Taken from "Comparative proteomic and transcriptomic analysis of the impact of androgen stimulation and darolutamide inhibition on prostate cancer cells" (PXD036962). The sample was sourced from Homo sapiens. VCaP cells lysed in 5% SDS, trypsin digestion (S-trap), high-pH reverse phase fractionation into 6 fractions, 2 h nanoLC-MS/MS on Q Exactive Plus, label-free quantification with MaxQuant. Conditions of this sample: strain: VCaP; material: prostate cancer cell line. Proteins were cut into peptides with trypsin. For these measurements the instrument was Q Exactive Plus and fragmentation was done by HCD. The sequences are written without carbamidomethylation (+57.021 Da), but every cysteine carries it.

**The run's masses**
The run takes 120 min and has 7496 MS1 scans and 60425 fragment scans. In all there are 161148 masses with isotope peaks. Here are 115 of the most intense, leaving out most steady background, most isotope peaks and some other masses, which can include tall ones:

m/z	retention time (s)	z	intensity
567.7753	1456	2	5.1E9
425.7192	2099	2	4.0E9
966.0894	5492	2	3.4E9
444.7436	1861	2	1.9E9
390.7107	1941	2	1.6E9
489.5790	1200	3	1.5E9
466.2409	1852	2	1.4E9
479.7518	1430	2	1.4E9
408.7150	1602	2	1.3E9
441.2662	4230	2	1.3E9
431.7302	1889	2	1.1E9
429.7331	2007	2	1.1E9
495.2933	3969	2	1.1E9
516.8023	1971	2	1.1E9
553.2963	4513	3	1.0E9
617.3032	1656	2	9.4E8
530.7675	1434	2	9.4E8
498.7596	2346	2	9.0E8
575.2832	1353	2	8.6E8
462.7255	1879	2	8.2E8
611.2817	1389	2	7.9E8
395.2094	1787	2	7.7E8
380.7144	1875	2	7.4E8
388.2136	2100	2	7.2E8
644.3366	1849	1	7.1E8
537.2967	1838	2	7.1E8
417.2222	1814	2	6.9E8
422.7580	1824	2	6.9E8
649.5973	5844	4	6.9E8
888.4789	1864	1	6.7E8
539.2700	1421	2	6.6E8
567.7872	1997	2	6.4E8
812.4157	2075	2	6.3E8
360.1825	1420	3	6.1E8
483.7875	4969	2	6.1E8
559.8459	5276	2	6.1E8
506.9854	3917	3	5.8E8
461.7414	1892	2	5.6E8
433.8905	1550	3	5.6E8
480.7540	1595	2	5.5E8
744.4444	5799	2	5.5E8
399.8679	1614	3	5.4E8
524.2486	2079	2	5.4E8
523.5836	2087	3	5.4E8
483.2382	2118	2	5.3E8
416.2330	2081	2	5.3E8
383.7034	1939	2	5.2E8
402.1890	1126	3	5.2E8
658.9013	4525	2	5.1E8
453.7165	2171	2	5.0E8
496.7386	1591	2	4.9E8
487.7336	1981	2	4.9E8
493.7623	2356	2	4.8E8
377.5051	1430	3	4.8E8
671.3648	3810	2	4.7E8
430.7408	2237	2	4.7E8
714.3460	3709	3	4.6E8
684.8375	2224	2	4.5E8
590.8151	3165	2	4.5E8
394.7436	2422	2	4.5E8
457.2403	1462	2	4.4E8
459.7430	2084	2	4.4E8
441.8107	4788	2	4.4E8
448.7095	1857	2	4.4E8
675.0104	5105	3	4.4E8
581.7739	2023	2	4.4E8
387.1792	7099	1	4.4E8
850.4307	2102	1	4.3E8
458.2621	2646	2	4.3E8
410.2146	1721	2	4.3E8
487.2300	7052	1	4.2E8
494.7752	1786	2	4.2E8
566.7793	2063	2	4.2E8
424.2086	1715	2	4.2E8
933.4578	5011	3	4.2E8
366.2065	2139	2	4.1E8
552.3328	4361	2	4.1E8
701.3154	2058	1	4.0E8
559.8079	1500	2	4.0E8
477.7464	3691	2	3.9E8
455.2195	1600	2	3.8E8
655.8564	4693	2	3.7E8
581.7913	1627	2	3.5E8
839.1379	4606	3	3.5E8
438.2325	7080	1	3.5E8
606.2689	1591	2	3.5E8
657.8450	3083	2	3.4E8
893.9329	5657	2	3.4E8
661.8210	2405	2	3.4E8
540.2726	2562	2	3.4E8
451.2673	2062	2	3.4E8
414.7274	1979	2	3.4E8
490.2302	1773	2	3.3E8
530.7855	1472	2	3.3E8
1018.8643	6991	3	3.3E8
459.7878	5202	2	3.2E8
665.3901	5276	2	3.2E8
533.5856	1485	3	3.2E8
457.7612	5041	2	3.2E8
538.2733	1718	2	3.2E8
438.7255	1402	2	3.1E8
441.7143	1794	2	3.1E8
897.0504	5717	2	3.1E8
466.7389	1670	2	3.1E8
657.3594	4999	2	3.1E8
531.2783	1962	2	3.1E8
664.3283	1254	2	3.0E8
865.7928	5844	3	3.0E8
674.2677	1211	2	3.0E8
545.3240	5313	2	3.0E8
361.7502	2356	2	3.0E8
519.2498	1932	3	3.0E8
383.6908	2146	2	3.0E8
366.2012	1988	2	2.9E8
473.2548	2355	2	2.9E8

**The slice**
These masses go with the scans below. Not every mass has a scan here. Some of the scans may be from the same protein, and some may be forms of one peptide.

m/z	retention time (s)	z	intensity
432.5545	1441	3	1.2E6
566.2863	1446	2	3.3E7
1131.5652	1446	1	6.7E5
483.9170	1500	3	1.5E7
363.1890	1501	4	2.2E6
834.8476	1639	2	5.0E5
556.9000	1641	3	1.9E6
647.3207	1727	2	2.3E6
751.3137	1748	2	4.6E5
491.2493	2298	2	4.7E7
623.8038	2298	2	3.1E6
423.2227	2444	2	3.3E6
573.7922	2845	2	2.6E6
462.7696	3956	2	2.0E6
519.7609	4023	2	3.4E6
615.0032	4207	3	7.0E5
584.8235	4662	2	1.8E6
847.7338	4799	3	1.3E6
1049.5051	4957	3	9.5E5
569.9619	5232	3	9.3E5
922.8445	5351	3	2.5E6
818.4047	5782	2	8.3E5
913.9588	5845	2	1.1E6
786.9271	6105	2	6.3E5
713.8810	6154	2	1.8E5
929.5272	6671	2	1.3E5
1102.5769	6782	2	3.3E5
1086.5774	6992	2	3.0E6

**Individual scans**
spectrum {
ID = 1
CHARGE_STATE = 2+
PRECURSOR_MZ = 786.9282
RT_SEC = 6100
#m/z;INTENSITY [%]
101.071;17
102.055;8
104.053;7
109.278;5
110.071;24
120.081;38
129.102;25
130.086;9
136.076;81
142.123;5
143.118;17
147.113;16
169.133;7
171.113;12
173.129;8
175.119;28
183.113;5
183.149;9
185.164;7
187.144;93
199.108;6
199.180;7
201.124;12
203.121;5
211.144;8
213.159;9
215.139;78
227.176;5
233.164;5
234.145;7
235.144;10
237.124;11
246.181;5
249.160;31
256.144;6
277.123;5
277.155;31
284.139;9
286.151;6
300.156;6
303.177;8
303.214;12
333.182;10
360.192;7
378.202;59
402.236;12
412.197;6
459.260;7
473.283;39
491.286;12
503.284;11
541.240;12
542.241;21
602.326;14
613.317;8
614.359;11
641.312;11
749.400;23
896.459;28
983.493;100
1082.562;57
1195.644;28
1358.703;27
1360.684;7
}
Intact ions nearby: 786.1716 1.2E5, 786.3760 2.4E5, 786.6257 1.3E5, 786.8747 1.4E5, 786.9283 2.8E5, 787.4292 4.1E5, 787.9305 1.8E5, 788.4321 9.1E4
Ion assignments:
  175.119 y1
  303.177 y2
  473.283 y4
  602.326 y5
  749.400 y6
  896.459 y7
  983.493 y8
  1082.562 y9
  1195.644 y10
  1358.703 y11
  215.139 b2
  378.202 b3
  491.286 b4
  286.151 y2-NH3
  360.192 b3-H2O
  187.144 a2
  143.118 internal-GL-CO
  171.113 internal-GL
  185.164 internal-LV-CO
  213.159 internal-LV
  249.160 internal-IY-CO
  277.155 internal-IY
  300.156 internal-EGL
  101.071 imm(Q)
  102.055 imm(E)
  120.081 imm(F)
  136.076 imm(Y)
Hits:
1) TIYLVSFFEGLQR, probability 99%
From: Intermembrane lipid transfer protein VPS13A (VPS13A, Q96RL7)

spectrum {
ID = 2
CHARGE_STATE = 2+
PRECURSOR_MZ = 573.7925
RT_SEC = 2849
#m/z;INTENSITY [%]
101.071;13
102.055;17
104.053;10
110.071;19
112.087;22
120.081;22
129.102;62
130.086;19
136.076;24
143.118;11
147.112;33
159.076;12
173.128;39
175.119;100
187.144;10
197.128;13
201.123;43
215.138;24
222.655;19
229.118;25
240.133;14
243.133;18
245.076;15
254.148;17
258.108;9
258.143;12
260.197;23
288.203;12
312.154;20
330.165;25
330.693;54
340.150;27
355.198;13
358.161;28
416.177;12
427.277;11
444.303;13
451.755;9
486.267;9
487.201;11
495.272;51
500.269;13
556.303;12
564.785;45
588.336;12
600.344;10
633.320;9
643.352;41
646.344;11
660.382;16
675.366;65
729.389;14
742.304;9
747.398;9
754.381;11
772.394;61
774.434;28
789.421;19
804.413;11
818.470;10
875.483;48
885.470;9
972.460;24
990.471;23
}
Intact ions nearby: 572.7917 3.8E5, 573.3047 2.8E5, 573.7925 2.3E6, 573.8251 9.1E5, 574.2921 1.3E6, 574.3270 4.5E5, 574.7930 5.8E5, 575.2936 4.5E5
Ion assignments:
  175.119 y1
  660.382 y5
  330.693 y5^2
  789.421 y6
  229.118 b2
  358.161 b3
  487.201 b4
  972.460 b8
  643.352 y5-NH3
  772.394 y6-NH3
  500.269 y8-H2O^2
  340.150 b3-H2O
  102.055 a1
  201.123 a2
  330.165 a3
  564.785 precursor-H2O^2
  486.267 internal-SLER
  112.087 imm(R-NH3)
Hits:
1) EVEESLERR, probability 55%
2) EVEESELRR, probability 30%
Two adjacent residues could be the other way round.
From: E3 ubiquitin-protein transferase MAEA (MAEA, Q7L5Y9), if the peptide is right

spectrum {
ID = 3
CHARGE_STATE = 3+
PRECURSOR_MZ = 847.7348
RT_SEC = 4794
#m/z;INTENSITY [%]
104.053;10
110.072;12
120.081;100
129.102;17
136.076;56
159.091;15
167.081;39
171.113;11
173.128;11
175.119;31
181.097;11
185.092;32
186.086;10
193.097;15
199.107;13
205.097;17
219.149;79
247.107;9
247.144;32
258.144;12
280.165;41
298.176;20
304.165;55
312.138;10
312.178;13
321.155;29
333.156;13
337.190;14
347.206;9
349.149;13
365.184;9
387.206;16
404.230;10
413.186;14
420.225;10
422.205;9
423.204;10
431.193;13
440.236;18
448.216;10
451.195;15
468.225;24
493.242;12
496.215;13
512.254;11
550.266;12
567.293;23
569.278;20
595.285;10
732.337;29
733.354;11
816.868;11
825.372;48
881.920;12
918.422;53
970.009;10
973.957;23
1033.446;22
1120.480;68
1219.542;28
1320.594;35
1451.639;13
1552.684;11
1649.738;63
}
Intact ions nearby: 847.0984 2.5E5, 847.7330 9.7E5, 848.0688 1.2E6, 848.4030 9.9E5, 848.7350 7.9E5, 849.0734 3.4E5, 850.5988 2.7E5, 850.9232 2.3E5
Ion assignments:
  175.119 y1
  312.178 y2
  440.236 y3
  569.278 y4
  732.337 y5
  918.422 y6
  1033.446 y7
  1120.480 y8
  1219.542 y9
  1320.594 y10
  1451.639 y11
  1552.684 y12
  1649.738 y13
  825.372 y13^2
  881.920 y14^2
  973.957 y16^2
  247.144 b2
  304.165 b3
  595.285 b6
  219.149 a2
  567.293 a6
  167.081 internal-PS-H2O
  171.113 internal-PT-CO
  181.097 internal-PT-H2O
  185.092 internal-PS
  186.086 internal-GAG
  199.107 internal-PT
  205.097 internal-FG
  280.165 internal-PSL-H2O
  298.176 internal-PSL
  333.156 internal-FGAG
  349.149 internal-GAGY
  431.193 internal-PTMT
  104.053 imm(M)
  110.072 imm(H)
  120.081 imm(F)
  136.076 imm(Y)
  159.091 imm(W)
Hits:
1) VFGAGYPSLPTMTVSDWYEQHR, probability 99%
From: Immunoglobulin-binding protein 1 (IGBP1, P78318)

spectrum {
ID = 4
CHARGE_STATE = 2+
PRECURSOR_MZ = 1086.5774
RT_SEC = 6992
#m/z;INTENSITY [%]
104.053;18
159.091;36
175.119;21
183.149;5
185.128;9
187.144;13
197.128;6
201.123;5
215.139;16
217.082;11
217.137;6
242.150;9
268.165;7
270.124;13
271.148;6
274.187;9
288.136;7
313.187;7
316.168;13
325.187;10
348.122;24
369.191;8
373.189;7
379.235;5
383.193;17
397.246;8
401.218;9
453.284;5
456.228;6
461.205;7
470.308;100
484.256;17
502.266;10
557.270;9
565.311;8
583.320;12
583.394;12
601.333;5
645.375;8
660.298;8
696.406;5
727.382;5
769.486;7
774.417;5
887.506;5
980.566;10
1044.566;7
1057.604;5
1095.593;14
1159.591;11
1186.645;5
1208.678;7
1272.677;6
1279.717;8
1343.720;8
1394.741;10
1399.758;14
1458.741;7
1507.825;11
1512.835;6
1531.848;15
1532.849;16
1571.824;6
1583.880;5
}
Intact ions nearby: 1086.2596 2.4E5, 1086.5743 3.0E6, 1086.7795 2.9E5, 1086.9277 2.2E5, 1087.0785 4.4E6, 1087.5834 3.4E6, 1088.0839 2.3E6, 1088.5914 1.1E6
Ion assignments:
  175.119 y1
  274.187 y2
  470.308 y4
  583.394 y5
  1044.566 y8
  1159.591 y9
  1272.677 y10
  1343.720 y11
  1458.741 y12
  1571.824 y13
  215.139 b2
  401.218 b3
  502.266 b4
  601.333 b5
  453.284 y4-NH3
  980.566 y8-CH4SO
  1095.593 y9-CH4SO
  1208.678 y10-CH4SO
  1279.717 y11-CH4SO
  1394.741 y12-CH4SO
  1507.825 y13-CH4SO
  197.128 b2-H2O
  484.256 b4-H2O
  583.320 b5-H2O
  696.406 b6-H2O
  187.144 a2
  185.128 internal-AI
  201.123 internal-TV
  270.124 internal-WT-H2O
  288.136 internal-WT
  104.053 imm(M)
  159.091 imm(W)
Hits:
1) TLWTVLDAIDQM[+15.9949]WLPVVR, probability 75%
From: Phosphoglycerate mutase 1 (PGAM1, P18669) (or a close relative), if the peptide is right

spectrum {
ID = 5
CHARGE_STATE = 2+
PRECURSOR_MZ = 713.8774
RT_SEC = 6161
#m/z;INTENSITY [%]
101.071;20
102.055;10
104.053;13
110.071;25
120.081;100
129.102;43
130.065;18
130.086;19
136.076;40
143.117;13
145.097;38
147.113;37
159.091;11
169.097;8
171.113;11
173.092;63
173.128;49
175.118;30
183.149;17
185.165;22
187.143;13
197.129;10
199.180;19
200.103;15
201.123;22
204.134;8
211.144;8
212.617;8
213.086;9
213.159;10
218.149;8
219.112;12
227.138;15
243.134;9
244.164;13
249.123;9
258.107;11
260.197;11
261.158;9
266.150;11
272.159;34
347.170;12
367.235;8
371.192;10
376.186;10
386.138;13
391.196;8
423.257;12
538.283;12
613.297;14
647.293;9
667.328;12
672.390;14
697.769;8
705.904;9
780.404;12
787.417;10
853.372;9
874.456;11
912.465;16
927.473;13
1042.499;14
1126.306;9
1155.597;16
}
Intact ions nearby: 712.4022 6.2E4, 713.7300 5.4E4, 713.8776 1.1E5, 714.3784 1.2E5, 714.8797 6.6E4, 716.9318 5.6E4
Ion assignments:
  147.113 y1
  260.197 y2
  423.257 y3
  538.283 y4
  667.328 y5
  780.404 y6
  927.473 y7
  1042.499 y8
  1155.597 y9
  173.092 b2
  272.159 b3
  129.102 y1-H2O
  130.086 y1-NH3
  367.235 b4-H2O
  145.097 a2
  244.164 a3
  143.117 internal-AV-CO
  171.113 internal-AV
  185.165 internal-VL-CO
  213.159 internal-VL
  243.134 internal-IE
  261.158 internal-FI
  376.186 internal-LDF
  102.055 imm(E)
  120.081 imm(F)
  136.076 imm(Y)
Hits:
1) TAVLDFIEDYLK, probability 99%
From: Syntaxin-18 (STX18, Q9P2W9)

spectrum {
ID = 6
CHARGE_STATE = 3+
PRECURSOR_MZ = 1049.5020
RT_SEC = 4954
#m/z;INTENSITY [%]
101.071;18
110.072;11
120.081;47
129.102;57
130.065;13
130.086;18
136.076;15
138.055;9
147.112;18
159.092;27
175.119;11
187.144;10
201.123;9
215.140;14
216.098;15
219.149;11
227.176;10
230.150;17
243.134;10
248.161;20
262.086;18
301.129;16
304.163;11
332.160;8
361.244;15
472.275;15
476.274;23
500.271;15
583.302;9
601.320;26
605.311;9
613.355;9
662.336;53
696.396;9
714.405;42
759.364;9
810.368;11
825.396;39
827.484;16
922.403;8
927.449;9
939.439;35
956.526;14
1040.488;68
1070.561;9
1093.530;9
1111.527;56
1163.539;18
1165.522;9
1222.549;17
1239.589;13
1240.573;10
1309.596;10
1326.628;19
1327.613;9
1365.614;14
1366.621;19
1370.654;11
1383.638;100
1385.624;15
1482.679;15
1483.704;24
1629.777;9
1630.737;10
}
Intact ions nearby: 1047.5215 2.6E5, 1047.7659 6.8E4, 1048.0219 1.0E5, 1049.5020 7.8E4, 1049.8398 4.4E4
Ion assignments:
  147.112 y1
  248.161 y2
  361.244 y3
  476.274 y4
  605.311 y5
  662.336 y6
  825.396 y7
  939.439 y8
  1040.488 y9
  1111.527 y10
  1239.589 y11
  1326.628 y12
  1383.638 y13
  1482.679 y14
  1629.777 y15
  215.140 b2
  472.275 b4
  601.320 b5
  714.405 b6
  827.484 b7
  956.526 b8
  1070.561 b9
  759.364 b12^2
  129.102 y1-H2O
  130.086 y1-NH3
  230.150 y2-H2O
  922.403 y8-NH3
  1093.530 y10-H2O
  1222.549 y11-NH3
  1309.596 y12-NH3
  1365.614 y13-H2O
  1366.621 y13-NH3
  583.302 b5-H2O
  696.396 b6-H2O
  1327.613 b23-NH3^2
  187.144 a2
  216.098 internal-SQ
  227.176 internal-IL
  243.134 internal-EI
  262.086 internal-NM[+15.9949]
  301.129 internal-NW
  304.163 internal-FVG
  500.271 internal-KEEI
  101.071 imm(Q)
  120.081 imm(F)
  136.076 imm(Y)
  159.092 imm(W)
Hits:
1) LTKEEILENWNM[+15.9949]FVGSQATNYGEDLTK, probability 99%
From: Reticulocalbin-1 (RCN1, Q15293)

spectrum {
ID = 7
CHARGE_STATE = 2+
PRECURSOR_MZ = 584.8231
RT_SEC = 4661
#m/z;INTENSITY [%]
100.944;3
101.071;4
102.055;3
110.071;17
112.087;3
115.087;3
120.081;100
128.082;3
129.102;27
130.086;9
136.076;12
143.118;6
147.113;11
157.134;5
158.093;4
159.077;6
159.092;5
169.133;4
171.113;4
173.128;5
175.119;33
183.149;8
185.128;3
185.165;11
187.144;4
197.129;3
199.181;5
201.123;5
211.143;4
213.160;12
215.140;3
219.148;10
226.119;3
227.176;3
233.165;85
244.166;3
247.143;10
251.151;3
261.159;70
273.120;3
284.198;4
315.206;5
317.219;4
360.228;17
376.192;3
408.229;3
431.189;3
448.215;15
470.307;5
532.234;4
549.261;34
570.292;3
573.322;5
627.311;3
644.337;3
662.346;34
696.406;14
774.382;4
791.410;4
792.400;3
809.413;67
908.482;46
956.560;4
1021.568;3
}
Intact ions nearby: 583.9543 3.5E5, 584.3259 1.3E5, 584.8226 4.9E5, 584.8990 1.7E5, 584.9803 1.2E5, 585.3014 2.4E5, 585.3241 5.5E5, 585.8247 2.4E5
Ion assignments:
  175.119 y1
  448.215 y4
  549.261 y5
  662.346 y6
  809.413 y7
  908.482 y8
  1021.568 y9
  261.159 b2
  360.228 b3
  158.093 y1-NH3
  273.120 y2-NH3
  431.189 y4-NH3
  532.234 y5-NH3
  644.337 y6-H2O
  791.410 y7-H2O
  233.165 a2
  159.077 internal-TG
  185.165 internal-LV-CO
  187.144 internal-LT-CO
  197.129 internal-LT-H2O
  213.160 internal-LV
  215.140 internal-LT
  219.148 internal-VF-CO
  247.143 internal-VF
  112.087 imm(R-NH3)
  120.081 imm(F)
Hits:
1) FLVFLTGTDR, probability 99%
From: E3 ISG15--protein ligase HERC5 (HERC5, Q9UII4)

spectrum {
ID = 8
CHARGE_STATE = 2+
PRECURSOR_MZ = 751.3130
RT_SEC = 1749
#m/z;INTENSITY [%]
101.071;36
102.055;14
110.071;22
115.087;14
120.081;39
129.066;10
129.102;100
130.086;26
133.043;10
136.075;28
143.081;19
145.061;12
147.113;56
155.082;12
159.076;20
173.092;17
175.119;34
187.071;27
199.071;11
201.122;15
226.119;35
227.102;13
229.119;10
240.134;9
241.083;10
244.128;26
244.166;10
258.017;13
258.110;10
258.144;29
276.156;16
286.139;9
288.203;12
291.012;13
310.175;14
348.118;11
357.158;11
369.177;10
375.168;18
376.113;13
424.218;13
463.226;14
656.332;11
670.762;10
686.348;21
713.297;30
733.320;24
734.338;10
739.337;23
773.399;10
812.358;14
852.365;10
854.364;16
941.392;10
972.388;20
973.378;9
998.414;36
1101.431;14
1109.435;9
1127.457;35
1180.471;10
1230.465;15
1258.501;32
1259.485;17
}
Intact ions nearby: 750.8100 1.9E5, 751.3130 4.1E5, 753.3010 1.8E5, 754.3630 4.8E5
Ion assignments:
  175.119 y1
  463.226 y5
  739.337 y7
  854.364 y8
  941.392 y9
  998.414 y10
  1127.457 y11
  1258.501 y12
  244.128 b2
  375.168 b3
  1109.435 y11-H2O
  226.119 b2-H2O
  227.102 b2-NH3
  357.158 b3-H2O
  102.055 imm(E)
  120.081 imm(F)
Hits:
1) DKMEGSDFESSGGR, probability 99%
From: Inhibitor of growth protein 5 (ING5, Q8WYH8)

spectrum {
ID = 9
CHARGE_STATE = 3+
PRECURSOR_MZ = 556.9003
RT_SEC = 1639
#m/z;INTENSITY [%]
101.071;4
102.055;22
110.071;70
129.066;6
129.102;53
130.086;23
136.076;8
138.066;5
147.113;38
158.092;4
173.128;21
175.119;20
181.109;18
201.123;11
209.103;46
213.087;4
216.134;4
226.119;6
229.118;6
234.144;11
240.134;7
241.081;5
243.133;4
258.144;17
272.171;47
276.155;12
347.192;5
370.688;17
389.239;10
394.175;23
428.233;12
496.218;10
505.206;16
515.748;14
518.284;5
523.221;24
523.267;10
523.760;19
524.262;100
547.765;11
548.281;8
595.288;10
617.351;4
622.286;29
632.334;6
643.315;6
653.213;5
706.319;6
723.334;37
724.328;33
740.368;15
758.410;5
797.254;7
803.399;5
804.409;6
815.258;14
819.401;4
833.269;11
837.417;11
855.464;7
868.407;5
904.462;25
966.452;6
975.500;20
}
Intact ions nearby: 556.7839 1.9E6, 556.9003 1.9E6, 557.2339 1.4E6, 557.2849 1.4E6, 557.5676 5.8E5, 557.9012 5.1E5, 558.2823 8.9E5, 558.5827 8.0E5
Ion assignments:
  147.113 y1
  234.144 y2
  394.175 y3
  523.221 y4
  622.286 y5
  723.334 y6
  833.269 b8
  129.102 y1-H2O
  130.086 y1-NH3
  216.134 y2-H2O
  505.206 y4-H2O
  815.258 b8-H2O
  102.055 imm(E)
  110.071 imm(H)
Hits:
1) DGDM[+15.9949]HSSSLTVECSK, probability 99%
From: TP53-binding protein 1 (TP53BP1, Q12888)

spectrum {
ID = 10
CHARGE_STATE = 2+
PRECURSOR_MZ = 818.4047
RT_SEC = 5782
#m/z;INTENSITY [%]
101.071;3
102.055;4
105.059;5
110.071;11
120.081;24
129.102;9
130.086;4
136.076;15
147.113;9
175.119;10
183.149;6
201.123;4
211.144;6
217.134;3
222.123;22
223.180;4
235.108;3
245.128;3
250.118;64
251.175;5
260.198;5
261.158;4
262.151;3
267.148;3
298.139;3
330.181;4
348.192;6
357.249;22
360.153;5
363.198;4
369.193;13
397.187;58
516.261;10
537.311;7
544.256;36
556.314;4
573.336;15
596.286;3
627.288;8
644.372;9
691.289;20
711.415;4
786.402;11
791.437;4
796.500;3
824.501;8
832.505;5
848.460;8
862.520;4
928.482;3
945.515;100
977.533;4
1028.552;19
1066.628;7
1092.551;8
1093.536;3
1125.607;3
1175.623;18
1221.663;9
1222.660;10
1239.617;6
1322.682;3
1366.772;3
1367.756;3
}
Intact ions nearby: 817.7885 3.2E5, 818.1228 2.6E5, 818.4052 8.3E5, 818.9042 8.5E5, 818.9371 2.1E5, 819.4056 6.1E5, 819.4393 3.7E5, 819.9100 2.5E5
Ion assignments: no ion series assigned
Hits: unassigned

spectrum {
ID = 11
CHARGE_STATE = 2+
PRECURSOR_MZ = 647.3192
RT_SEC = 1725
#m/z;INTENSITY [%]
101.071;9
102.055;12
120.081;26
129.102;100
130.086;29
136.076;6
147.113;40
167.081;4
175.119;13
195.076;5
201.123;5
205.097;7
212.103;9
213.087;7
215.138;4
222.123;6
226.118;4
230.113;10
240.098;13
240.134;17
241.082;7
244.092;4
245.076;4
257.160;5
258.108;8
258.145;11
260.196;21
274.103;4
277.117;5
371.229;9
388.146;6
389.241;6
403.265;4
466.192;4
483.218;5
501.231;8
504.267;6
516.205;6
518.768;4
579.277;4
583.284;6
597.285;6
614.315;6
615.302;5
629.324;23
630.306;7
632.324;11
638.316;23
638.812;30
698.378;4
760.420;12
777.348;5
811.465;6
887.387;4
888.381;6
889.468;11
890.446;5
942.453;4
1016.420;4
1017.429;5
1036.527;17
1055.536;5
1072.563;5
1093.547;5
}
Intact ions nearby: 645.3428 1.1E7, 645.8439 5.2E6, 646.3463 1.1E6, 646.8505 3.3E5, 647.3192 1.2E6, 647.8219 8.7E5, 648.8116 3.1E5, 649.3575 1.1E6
Ion assignments:
  147.113 y1
  260.196 y2
  389.241 y3
  504.267 y4
  632.324 y5
  760.420 y6
  889.468 y7
  1036.527 y8
  518.768 y8^2
  583.284 y9^2
  258.108 b2
  129.102 y1-H2O
  130.086 y1-NH3
  371.229 y3-H2O
  614.315 y5-H2O
  615.302 y5-NH3
  240.098 b2-H2O
  241.082 b2-NH3
  388.146 b3-NH3
  516.205 b4-H2O
  887.387 b7-H2O
  888.381 b7-NH3
  101.071 a1
  230.113 a2
  638.316 precursor-H2O^2
  638.812 precursor-NH3^2
  240.134 internal-EK-H2O
  244.092 internal-QD
  245.076 internal-DE
  257.160 internal-KQ
  258.145 internal-EK
  277.117 internal-EF
  501.231 internal-EKQD
  102.055 imm(E)
  120.081 imm(F)
Hits:
1) QEFEKQDELK, probability 99%
From: Cullin-associated NEDD8-dissociated protein 1 (CAND1, Q86VP6) (or a close relative)

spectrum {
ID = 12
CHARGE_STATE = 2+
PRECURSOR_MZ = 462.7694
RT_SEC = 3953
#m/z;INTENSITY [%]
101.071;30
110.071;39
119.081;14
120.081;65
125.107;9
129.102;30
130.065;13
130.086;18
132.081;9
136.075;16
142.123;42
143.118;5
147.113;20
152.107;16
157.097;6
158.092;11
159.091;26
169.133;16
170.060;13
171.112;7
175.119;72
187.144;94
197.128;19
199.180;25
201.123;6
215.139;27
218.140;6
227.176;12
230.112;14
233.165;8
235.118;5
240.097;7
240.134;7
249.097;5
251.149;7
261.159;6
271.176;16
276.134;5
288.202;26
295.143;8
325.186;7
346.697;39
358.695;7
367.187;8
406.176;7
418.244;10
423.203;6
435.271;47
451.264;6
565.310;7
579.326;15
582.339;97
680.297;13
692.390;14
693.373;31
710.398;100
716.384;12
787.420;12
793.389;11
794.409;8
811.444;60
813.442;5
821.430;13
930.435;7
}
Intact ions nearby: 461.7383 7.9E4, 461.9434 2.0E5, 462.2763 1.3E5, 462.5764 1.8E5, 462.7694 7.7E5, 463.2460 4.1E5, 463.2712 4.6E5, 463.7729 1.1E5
Ion assignments:
  175.119 y1
  288.202 y2
  435.271 y3
  582.339 y4
  710.398 y5
  811.444 y6
  215.139 b2
  158.092 y1-NH3
  271.176 y2-NH3
  418.244 y3-NH3
  565.310 y4-NH3
  693.373 y5-NH3
  197.128 b2-H2O
  325.186 b3-H2O
  187.144 a2
  230.112 internal-TQ
  233.165 internal-FL-CO
  261.159 internal-FL
  276.134 internal-QF
  295.143 internal-FF
  423.203 internal-QFF
  101.071 imm(Q)
  120.081 imm(F)
Hits:
1) LTQFFLR, probability 99%
From: PAS domain-containing serine/threonine-protein kinase (PASK, Q96RG2)

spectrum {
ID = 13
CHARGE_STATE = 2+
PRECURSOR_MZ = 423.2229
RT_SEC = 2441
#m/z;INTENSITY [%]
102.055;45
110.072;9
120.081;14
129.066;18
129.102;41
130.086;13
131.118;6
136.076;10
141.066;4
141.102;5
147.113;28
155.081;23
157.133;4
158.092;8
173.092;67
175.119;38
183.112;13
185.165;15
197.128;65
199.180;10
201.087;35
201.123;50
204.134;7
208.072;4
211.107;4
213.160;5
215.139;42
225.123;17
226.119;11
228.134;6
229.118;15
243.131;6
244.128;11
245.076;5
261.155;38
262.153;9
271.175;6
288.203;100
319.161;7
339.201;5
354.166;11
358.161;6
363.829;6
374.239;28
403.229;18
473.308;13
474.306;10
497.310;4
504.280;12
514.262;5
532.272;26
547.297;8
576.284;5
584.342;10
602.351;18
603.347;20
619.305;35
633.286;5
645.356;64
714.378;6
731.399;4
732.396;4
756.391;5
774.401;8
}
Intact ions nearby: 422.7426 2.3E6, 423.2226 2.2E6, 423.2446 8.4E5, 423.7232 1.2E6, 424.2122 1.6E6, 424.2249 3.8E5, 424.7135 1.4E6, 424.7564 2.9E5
Ion assignments:
  175.119 y1
  288.203 y2
  403.229 y3
  532.272 y4
  645.356 y5
  774.401 y6
  201.087 b2
  158.092 y1-NH3
  271.175 y2-NH3
  514.262 y4-H2O
  756.391 y6-H2O
  173.092 a2
  358.161 internal-LED
  102.055 imm(E)
Hits:
1) AELEDLR, probability 80%
2) AEIEDIR, probability 20%
The sequence fits with Ile and with Leu.
From: E3 ubiquitin-protein ligase BRE1A (RNF20, Q5VTR2) (or a close relative)

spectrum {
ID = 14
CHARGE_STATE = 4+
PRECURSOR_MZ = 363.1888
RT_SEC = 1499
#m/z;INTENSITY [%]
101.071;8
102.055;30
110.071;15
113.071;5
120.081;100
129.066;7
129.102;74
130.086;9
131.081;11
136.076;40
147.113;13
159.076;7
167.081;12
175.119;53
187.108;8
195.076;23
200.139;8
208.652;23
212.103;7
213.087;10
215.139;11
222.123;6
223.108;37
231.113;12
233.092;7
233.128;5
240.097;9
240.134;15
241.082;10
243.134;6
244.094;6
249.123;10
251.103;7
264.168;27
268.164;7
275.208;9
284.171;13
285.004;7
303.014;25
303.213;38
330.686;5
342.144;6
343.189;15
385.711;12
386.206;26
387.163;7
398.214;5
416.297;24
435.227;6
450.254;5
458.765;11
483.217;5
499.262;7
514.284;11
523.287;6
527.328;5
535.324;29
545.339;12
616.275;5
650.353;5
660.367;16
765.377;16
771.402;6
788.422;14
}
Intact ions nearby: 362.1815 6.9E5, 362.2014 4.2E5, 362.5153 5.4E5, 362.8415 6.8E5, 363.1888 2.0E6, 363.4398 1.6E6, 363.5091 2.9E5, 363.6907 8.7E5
Compared with scan 11, the neutral mass is about 156.10 Da heavier. Moved by the same mass: that scan's y1 to 303.213 (y2 here), y2 to 416.297 (y3 here), y3 to 545.339 (y4 here), y4 to 660.367 (y5 here), y5 to 788.422 (y6 here).
Ion assignments:
  175.119 y1
  303.213 y2
  416.297 y3
  208.652 y3^2
  545.339 y4
  660.367 y5
  330.686 y5^2
  788.422 y6
  458.765 y7^2
  523.287 y8^2
  398.214 y9^3
  200.139 y3-NH3^2
  527.328 y4-H2O
  264.168 y4-H2O^2
  771.402 y6-NH3
  385.711 y6-H2O^2
  386.206 y6-NH3^2
  450.254 y7-NH3^2
  514.284 y8-H2O^2
  240.097 b2-H2O
  241.082 b2-NH3
  387.163 b3-H2O
  101.071 a1
  215.139 internal-EL-CO
  243.134 internal-EL
  244.094 internal-QD
  102.055 imm(E)
  120.081 imm(F)
Hits:
1) QEFEKQDELKR, probability 99%
From: Cullin-associated NEDD8-dissociated protein 1 (CAND1, Q86VP6) (or a close relative)

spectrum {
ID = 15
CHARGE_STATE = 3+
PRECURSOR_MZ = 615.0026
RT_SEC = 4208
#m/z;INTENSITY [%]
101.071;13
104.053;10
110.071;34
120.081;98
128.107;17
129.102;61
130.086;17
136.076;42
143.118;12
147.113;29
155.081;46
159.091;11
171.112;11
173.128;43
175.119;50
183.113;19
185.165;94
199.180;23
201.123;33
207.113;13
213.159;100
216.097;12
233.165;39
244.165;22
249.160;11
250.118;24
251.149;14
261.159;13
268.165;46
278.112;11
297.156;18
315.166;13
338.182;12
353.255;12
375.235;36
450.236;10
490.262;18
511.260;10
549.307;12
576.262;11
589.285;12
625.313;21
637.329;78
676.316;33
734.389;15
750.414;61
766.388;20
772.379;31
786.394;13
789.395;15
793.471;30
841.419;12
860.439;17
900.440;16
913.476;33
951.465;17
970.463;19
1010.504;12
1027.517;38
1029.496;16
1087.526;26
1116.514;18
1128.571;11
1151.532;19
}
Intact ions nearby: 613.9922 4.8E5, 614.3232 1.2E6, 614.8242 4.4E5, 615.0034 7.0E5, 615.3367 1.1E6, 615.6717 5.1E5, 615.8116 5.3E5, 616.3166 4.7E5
Ion assignments:
  175.119 y1
  338.182 y2
  589.285 y4
  676.316 y5
  789.395 y6
  860.439 y7
  1151.532 y10
  576.262 y10^2
  766.388 y14^2
  511.260 y14^3
  213.159 b2
  772.379 y6-NH3
  1087.526 y10-CH4SO
  734.389 y14-CH4SO^2
  185.165 a2
  268.165 internal-PGL
  297.156 internal-LSN-H2O
  315.166 internal-LSN
  104.053 imm(M)
  110.071 imm(H)
  136.076 imm(Y)
Hits:
1) LVVPGLLGSM[+15.9949]ALSNHYR, probability 99%
From: F-box only protein 3 (FBXO3, Q9UK99)

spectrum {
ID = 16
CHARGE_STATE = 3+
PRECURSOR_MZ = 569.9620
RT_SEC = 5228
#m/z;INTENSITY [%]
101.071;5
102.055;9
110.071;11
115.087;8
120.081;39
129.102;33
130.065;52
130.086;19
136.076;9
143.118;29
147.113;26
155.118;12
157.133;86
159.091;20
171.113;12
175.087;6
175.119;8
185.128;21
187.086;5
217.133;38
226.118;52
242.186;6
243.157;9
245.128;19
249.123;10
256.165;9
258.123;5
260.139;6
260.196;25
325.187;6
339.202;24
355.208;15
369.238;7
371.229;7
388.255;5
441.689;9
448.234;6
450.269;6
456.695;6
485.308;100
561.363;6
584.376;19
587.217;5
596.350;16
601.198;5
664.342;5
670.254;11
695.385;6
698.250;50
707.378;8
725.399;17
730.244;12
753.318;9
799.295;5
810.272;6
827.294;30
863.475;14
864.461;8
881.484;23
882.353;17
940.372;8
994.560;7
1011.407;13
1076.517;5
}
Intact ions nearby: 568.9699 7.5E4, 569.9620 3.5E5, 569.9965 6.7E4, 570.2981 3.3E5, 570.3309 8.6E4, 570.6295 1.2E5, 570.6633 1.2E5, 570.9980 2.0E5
Ion assignments:
  147.113 y1
  260.196 y2
  388.255 y3
  485.308 y4
  243.157 y4^2
  584.376 y5
  185.128 b2
  1011.407 b8
  129.102 y1-H2O
  130.086 y1-NH3
  242.186 y2-H2O
  371.229 y3-NH3
  1076.517 y9-NH3
  157.133 a2
  325.187 internal-VPQ
  339.202 internal-PQI
  601.198 internal-FWNE[+23.9581]
  698.250 internal-PFWNE[+23.9581]
  827.294 internal-PFWNE[+23.9581]E
  101.071 imm(Q)
  102.055 imm(E)
  120.081 imm(F)
  159.091 imm(W)
Hits:
1) ALPFWNEEIVPQIK, carrying an aluminium ion in place of three protons (+23.958 Da) at an undetermined site, probability 90%
From: Phosphoglycerate mutase 1 (PGAM1, P18669) (or a close relative)

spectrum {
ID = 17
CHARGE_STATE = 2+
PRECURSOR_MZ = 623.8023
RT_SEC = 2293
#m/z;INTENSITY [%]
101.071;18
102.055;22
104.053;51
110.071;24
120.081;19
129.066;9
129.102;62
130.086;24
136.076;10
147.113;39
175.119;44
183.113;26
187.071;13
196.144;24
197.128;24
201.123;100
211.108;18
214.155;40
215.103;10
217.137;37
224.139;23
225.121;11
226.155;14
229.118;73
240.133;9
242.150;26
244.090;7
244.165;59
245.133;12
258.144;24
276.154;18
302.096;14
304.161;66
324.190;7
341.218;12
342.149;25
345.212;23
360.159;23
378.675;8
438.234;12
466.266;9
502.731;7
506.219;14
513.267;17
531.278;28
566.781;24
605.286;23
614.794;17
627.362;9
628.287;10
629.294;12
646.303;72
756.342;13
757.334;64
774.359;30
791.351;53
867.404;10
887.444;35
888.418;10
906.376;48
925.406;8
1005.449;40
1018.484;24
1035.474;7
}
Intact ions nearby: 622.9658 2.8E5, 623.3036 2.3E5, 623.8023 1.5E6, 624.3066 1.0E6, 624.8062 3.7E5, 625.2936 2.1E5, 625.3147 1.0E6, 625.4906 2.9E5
Ion assignments:
  175.119 y1
  304.161 y2
  506.219 y4
  605.286 y5
  791.351 y7
  906.376 y8
  1005.449 y9
  242.150 b2
  341.218 b3
  513.267 b5
  224.139 b2-H2O
  225.121 b2-NH3
  324.190 b3-NH3
  438.234 b4-H2O
  101.071 a1
  214.155 a2
  614.794 precursor-H2O^2
  302.096 internal-N[+0.9840]GE
  102.055 imm(E)
Hits:
1) QLVN[+0.9840]GEVSDER, probability 99%
From: Remodeling and spacing factor 1 (RSF1, Q96T23)

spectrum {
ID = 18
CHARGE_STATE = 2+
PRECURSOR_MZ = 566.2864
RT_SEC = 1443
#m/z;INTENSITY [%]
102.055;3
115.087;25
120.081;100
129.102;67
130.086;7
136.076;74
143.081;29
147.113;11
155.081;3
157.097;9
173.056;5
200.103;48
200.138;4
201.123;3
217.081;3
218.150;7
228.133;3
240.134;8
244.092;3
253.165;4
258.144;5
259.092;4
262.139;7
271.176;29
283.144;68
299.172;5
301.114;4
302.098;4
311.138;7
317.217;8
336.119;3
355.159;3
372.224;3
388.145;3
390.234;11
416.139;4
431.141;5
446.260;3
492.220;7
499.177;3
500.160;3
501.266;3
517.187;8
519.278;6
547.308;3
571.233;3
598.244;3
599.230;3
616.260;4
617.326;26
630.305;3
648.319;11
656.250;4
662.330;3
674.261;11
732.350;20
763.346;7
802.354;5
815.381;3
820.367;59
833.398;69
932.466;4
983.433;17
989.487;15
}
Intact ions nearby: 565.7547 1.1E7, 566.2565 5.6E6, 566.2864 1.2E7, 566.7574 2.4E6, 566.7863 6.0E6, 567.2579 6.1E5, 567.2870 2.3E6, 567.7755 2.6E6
Ion assignments:
  147.113 y1
  218.150 y2
  317.217 y3
  446.260 y4
  617.326 y6
  732.350 y7
  833.398 y8
  932.466 y9
  989.487 y10
  143.081 b2
  200.103 b3
  299.172 b4
  129.102 y1-H2O
  130.086 y1-NH3
  200.138 y2-H2O
  201.123 y2-NH3
  815.381 y8-H2O
  115.087 a2
  271.176 a4
  228.133 internal-AGV
  240.134 internal-GVT-H2O
  258.144 internal-GVT
  301.114 internal-GNE
  388.145 internal-TDGN
  416.139 internal-DGNE
  102.055 imm(E)
Hits:
1) AAGVTDGNEVAK, probability 99%
From: Adenosine 5'-monophosphoramidase HINT2 (HINT2, Q9BX68)

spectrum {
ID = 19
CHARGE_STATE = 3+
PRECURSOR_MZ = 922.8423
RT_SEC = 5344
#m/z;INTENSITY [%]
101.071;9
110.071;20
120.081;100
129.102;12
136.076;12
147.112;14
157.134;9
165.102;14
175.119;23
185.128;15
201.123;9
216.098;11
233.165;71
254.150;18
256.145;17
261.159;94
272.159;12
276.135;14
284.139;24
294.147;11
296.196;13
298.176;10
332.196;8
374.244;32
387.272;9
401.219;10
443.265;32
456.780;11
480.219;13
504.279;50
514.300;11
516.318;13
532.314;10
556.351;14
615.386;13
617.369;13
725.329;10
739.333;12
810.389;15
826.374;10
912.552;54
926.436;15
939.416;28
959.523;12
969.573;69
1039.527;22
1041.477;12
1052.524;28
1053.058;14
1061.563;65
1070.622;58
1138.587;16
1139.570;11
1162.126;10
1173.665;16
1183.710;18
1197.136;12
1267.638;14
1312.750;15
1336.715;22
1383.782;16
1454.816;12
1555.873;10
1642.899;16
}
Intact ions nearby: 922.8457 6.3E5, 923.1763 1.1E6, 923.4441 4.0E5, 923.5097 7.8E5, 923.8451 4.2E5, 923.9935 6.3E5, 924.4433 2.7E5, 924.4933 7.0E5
Ion assignments:
  175.119 y1
  387.272 y3
  516.318 y4
  615.386 y5
  912.552 y8
  456.780 y8^2
  969.573 y9
  1070.622 y10
  1183.710 y11
  1312.750 y12
  1383.782 y13
  1454.816 y14
  1555.873 y15
  1642.899 y16
  1061.563 y21^2
  1197.136 y24^2
  261.159 b2
  374.244 b3
  532.314 b5
  1053.058 y21-NH3^2
  514.300 b5-H2O
  233.165 a2
  157.134 internal-LA-CO
  185.128 internal-LA
  201.123 internal-SL
  254.150 internal-LAS-H2O
  272.159 internal-LAS
  298.176 internal-SLP
  332.196 internal-FLA
  480.219 internal-PGSTH
  110.071 imm(H)
  120.081 imm(F)
Hits:
1) LFLASLPGSTHSTAAELTGPSLVEVLR, probability 99%
From: PAS domain-containing serine/threonine-protein kinase (PASK, Q96RG2)

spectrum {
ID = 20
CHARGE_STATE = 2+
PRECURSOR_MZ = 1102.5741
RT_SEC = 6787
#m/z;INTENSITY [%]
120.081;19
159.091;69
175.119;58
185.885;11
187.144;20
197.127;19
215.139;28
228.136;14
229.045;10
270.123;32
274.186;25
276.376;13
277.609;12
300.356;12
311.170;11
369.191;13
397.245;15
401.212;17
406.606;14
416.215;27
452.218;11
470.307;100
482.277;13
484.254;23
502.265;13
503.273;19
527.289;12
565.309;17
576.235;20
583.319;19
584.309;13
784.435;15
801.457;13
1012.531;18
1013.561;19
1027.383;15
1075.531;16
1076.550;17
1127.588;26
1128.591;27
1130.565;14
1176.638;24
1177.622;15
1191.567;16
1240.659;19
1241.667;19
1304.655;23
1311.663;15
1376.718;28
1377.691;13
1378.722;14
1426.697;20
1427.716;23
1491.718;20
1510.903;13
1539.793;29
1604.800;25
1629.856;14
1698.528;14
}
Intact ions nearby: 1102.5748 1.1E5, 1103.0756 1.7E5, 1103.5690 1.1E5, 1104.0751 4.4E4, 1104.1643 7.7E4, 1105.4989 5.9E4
Ion assignments:
  175.119 y1
  274.186 y2
  470.307 y4
  801.457 y6
  1076.550 y8
  1191.567 y9
  1304.655 y10
  215.139 b2
  401.212 b3
  502.265 b4
  1013.561 b9
  1128.591 b10
  784.435 y6-NH3
  1240.659 y10-CH4SO
  197.127 b2-H2O
  484.254 b4-H2O
  583.319 b5-H2O
  187.144 a2
  159.091 imm(W)
  1241.667 y10-CH4SO 13C
Hits:
1) TLWTVLDAIDQM[+15.9949]W[+31.9898]LPVVR, probability 90%
From: Phosphoglycerate mutase 1 (PGAM1, P18669) (or a close relative)

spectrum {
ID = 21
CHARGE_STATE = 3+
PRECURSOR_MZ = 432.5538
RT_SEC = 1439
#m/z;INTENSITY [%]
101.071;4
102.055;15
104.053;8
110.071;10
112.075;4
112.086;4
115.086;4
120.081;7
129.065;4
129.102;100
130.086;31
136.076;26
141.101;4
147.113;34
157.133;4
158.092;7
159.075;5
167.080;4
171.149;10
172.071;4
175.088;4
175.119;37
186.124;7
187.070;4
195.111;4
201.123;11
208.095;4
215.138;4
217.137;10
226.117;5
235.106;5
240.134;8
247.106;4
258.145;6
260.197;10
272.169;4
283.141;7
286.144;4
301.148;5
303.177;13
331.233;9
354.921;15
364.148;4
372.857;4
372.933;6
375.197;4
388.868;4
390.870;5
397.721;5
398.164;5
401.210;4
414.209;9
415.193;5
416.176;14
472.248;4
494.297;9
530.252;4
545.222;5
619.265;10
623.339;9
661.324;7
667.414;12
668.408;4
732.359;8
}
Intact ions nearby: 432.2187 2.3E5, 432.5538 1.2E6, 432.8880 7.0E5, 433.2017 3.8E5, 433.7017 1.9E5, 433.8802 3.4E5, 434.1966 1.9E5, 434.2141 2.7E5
Ion assignments:
  147.113 y1
  260.197 y2
  331.233 y3
  494.297 y4
  623.339 y5
  301.148 b3
  416.176 b4
  545.222 b5
  129.102 y1-H2O
  130.086 y1-NH3
  283.141 b3-H2O
  398.164 b4-H2O
  364.148 internal-EYA
  102.055 imm(E)
  136.076 imm(Y)
Hits:
1) DGKDEKEYALK, probability 99%
From: Cyclin-dependent kinase 19 (CDK19, Q9BWU1)

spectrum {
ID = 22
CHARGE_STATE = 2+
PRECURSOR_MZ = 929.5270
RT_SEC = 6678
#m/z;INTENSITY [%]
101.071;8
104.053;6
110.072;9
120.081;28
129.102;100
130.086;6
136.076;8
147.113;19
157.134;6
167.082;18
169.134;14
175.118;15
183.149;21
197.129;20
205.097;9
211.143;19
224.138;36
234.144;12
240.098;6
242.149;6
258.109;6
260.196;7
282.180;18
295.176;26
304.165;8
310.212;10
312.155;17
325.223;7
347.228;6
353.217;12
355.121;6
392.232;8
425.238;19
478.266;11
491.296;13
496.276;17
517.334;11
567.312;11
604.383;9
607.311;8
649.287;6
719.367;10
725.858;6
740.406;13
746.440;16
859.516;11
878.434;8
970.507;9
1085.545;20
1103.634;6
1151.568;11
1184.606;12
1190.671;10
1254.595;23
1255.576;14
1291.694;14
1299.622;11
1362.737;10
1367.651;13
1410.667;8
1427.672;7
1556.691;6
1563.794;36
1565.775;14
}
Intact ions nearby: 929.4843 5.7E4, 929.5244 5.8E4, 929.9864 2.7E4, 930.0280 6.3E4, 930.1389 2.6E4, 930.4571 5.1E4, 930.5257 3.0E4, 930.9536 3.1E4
Ion assignments:
  147.113 y1
  234.144 y2
  347.228 y3
  517.334 y5
  746.440 y7
  859.516 y8
  1190.671 y11
  312.155 b3
  425.238 b4
  496.276 b5
  567.312 b6
  129.102 y1-H2O
  130.086 y1-NH3
  478.266 b5-H2O
  282.180 internal-PLA
  310.212 internal-VPL
  353.217 internal-PLAA
  101.071 imm(Q)
  104.053 imm(M)
Hits:
1) [+27.9949]-SVPLAATSMLITQGLISK, probability 90%
From: OCIA domain-containing protein 1 (OCIAD1, Q9NX40)

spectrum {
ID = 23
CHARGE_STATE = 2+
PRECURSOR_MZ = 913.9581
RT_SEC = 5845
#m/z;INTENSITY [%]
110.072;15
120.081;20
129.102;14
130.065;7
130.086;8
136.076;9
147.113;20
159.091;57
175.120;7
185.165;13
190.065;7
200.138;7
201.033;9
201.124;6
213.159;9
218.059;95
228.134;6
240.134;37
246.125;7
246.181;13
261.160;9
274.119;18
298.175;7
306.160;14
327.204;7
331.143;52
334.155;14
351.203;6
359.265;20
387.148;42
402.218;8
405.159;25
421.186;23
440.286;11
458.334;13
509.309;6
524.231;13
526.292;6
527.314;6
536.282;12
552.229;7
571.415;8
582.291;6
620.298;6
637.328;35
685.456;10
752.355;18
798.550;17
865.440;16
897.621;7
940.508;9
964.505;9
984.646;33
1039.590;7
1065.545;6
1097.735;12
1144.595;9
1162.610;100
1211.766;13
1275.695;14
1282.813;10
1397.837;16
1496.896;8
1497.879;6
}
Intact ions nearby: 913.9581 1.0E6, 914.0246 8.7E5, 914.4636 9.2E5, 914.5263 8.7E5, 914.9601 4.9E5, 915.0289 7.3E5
Ion assignments:
  147.113 y1
  351.203 y3
  536.282 y5
  637.328 y6
  752.355 y7
  865.440 y8
  964.505 y9
  1065.545 y10
  1162.610 y11
  1275.695 y12
  405.159 b3
  552.229 b4
  129.102 y1-H2O
  130.086 y1-NH3
  620.298 y6-NH3
  1144.595 y11-H2O
  387.148 b3-H2O
  524.231 a4
  298.175 internal-PTV
  421.186 internal-SWF
  120.081 imm(F)
  159.091 imm(W)
Hits:
1) MSWFLPTVLDTGQGFK, probability 99%
From: Transmembrane protein 168 (TMEM168, Q9H0V1)
Likely co-fragmented peptide: GCIVDANLSVLNLVIVK/2 at m/z 914.03, with b2 218.059, y2 246.181, b3 331.143, y3 359.265, y4 458.334, y5 571.415, y6 685.456, y9 984.646, y10 1097.735, y11 1211.766, y12 1282.813, y13 1397.837, y14 1496.896

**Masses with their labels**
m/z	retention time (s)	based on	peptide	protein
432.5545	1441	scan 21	DGKDEKEYALK	CDK19
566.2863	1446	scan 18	AAGVTDGNEVAK	HINT2
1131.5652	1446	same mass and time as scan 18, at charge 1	AAGVTDGNEVAK	HINT2
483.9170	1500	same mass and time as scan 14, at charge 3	QEFEKQDELKR	CAND1 (or a close relative)
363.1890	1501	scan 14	QEFEKQDELKR	CAND1 (or a close relative)
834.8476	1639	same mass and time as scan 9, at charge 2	DGDM[+15.9949]HSSSLTVECSK	TP53BP1
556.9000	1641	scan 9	DGDM[+15.9949]HSSSLTVECSK	TP53BP1
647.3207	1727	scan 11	QEFEKQDELK	CAND1 (or a close relative)
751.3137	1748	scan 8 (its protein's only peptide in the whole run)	DKMEGSDFESSGGR	ING5 (rests on one peptide)
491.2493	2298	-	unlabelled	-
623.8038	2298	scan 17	QLVN[+0.9840]GEVSDER	RSF1
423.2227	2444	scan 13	AELEDLR (I or L uncertain)	RNF20 (or a close relative)
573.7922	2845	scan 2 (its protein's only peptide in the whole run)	EVEESLERR (uncertain)	MAEA, if the peptide is right (rests on one peptide)
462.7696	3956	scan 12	LTQFFLR	PASK
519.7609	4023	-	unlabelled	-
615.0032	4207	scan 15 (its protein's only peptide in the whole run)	LVVPGLLGSM[+15.9949]ALSNHYR	FBXO3 (rests on one peptide)
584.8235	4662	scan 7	FLVFLTGTDR	HERC5
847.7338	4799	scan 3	VFGAGYPSLPTMTVSDWYEQHR	IGBP1
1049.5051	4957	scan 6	LTKEEILENWNM[+15.9949]FVGSQATNYGEDLTK	RCN1
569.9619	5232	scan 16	ALPFWNEEIVPQIK with an aluminium ion in place of three protons (+23.958 Da); the site is not settled	PGAM1 (or a close relative)
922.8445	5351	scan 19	LFLASLPGSTHSTAAELTGPSLVEVLR	PASK
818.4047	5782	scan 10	unlabelled	-
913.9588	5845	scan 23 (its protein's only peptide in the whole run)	MSWFLPTVLDTGQGFK	TMEM168 (rests on one peptide)
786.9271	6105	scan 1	TIYLVSFFEGLQR	VPS13A
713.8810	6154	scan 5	TAVLDFIEDYLK	STX18
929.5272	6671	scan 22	[+27.9949]-SVPLAATSMLITQGLISK	OCIAD1
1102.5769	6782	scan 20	TLWTVLDAIDQM[+15.9949]W[+31.9898]LPVVR	PGAM1 (or a close relative)
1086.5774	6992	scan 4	TLWTVLDAIDQM[+15.9949]WLPVVR (uncertain)	PGAM1 (or a close relative), if the peptide is right

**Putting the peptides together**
- Scans 11 and 14: 2 peptides of Cullin-associated NEDD8-dissociated protein 1 (CAND1, Q86VP6). These scans cover residues 1164-1174 of its 1230 residues. Each could also come from a close relative.
- Scans 12 and 19: 2 peptides of PAS domain-containing serine/threonine-protein kinase (PASK, Q96RG2). These scans cover residues 167-173 and 945-971 of its 1323 residues.
- Scans 16 and 20: 2 peptides of Phosphoglycerate mutase 1 (PGAM1, P18669). These scans cover residues 66-83 and 163-176 of its 254 residues. Each could also come from a close relative. Scan 4 may belong here too.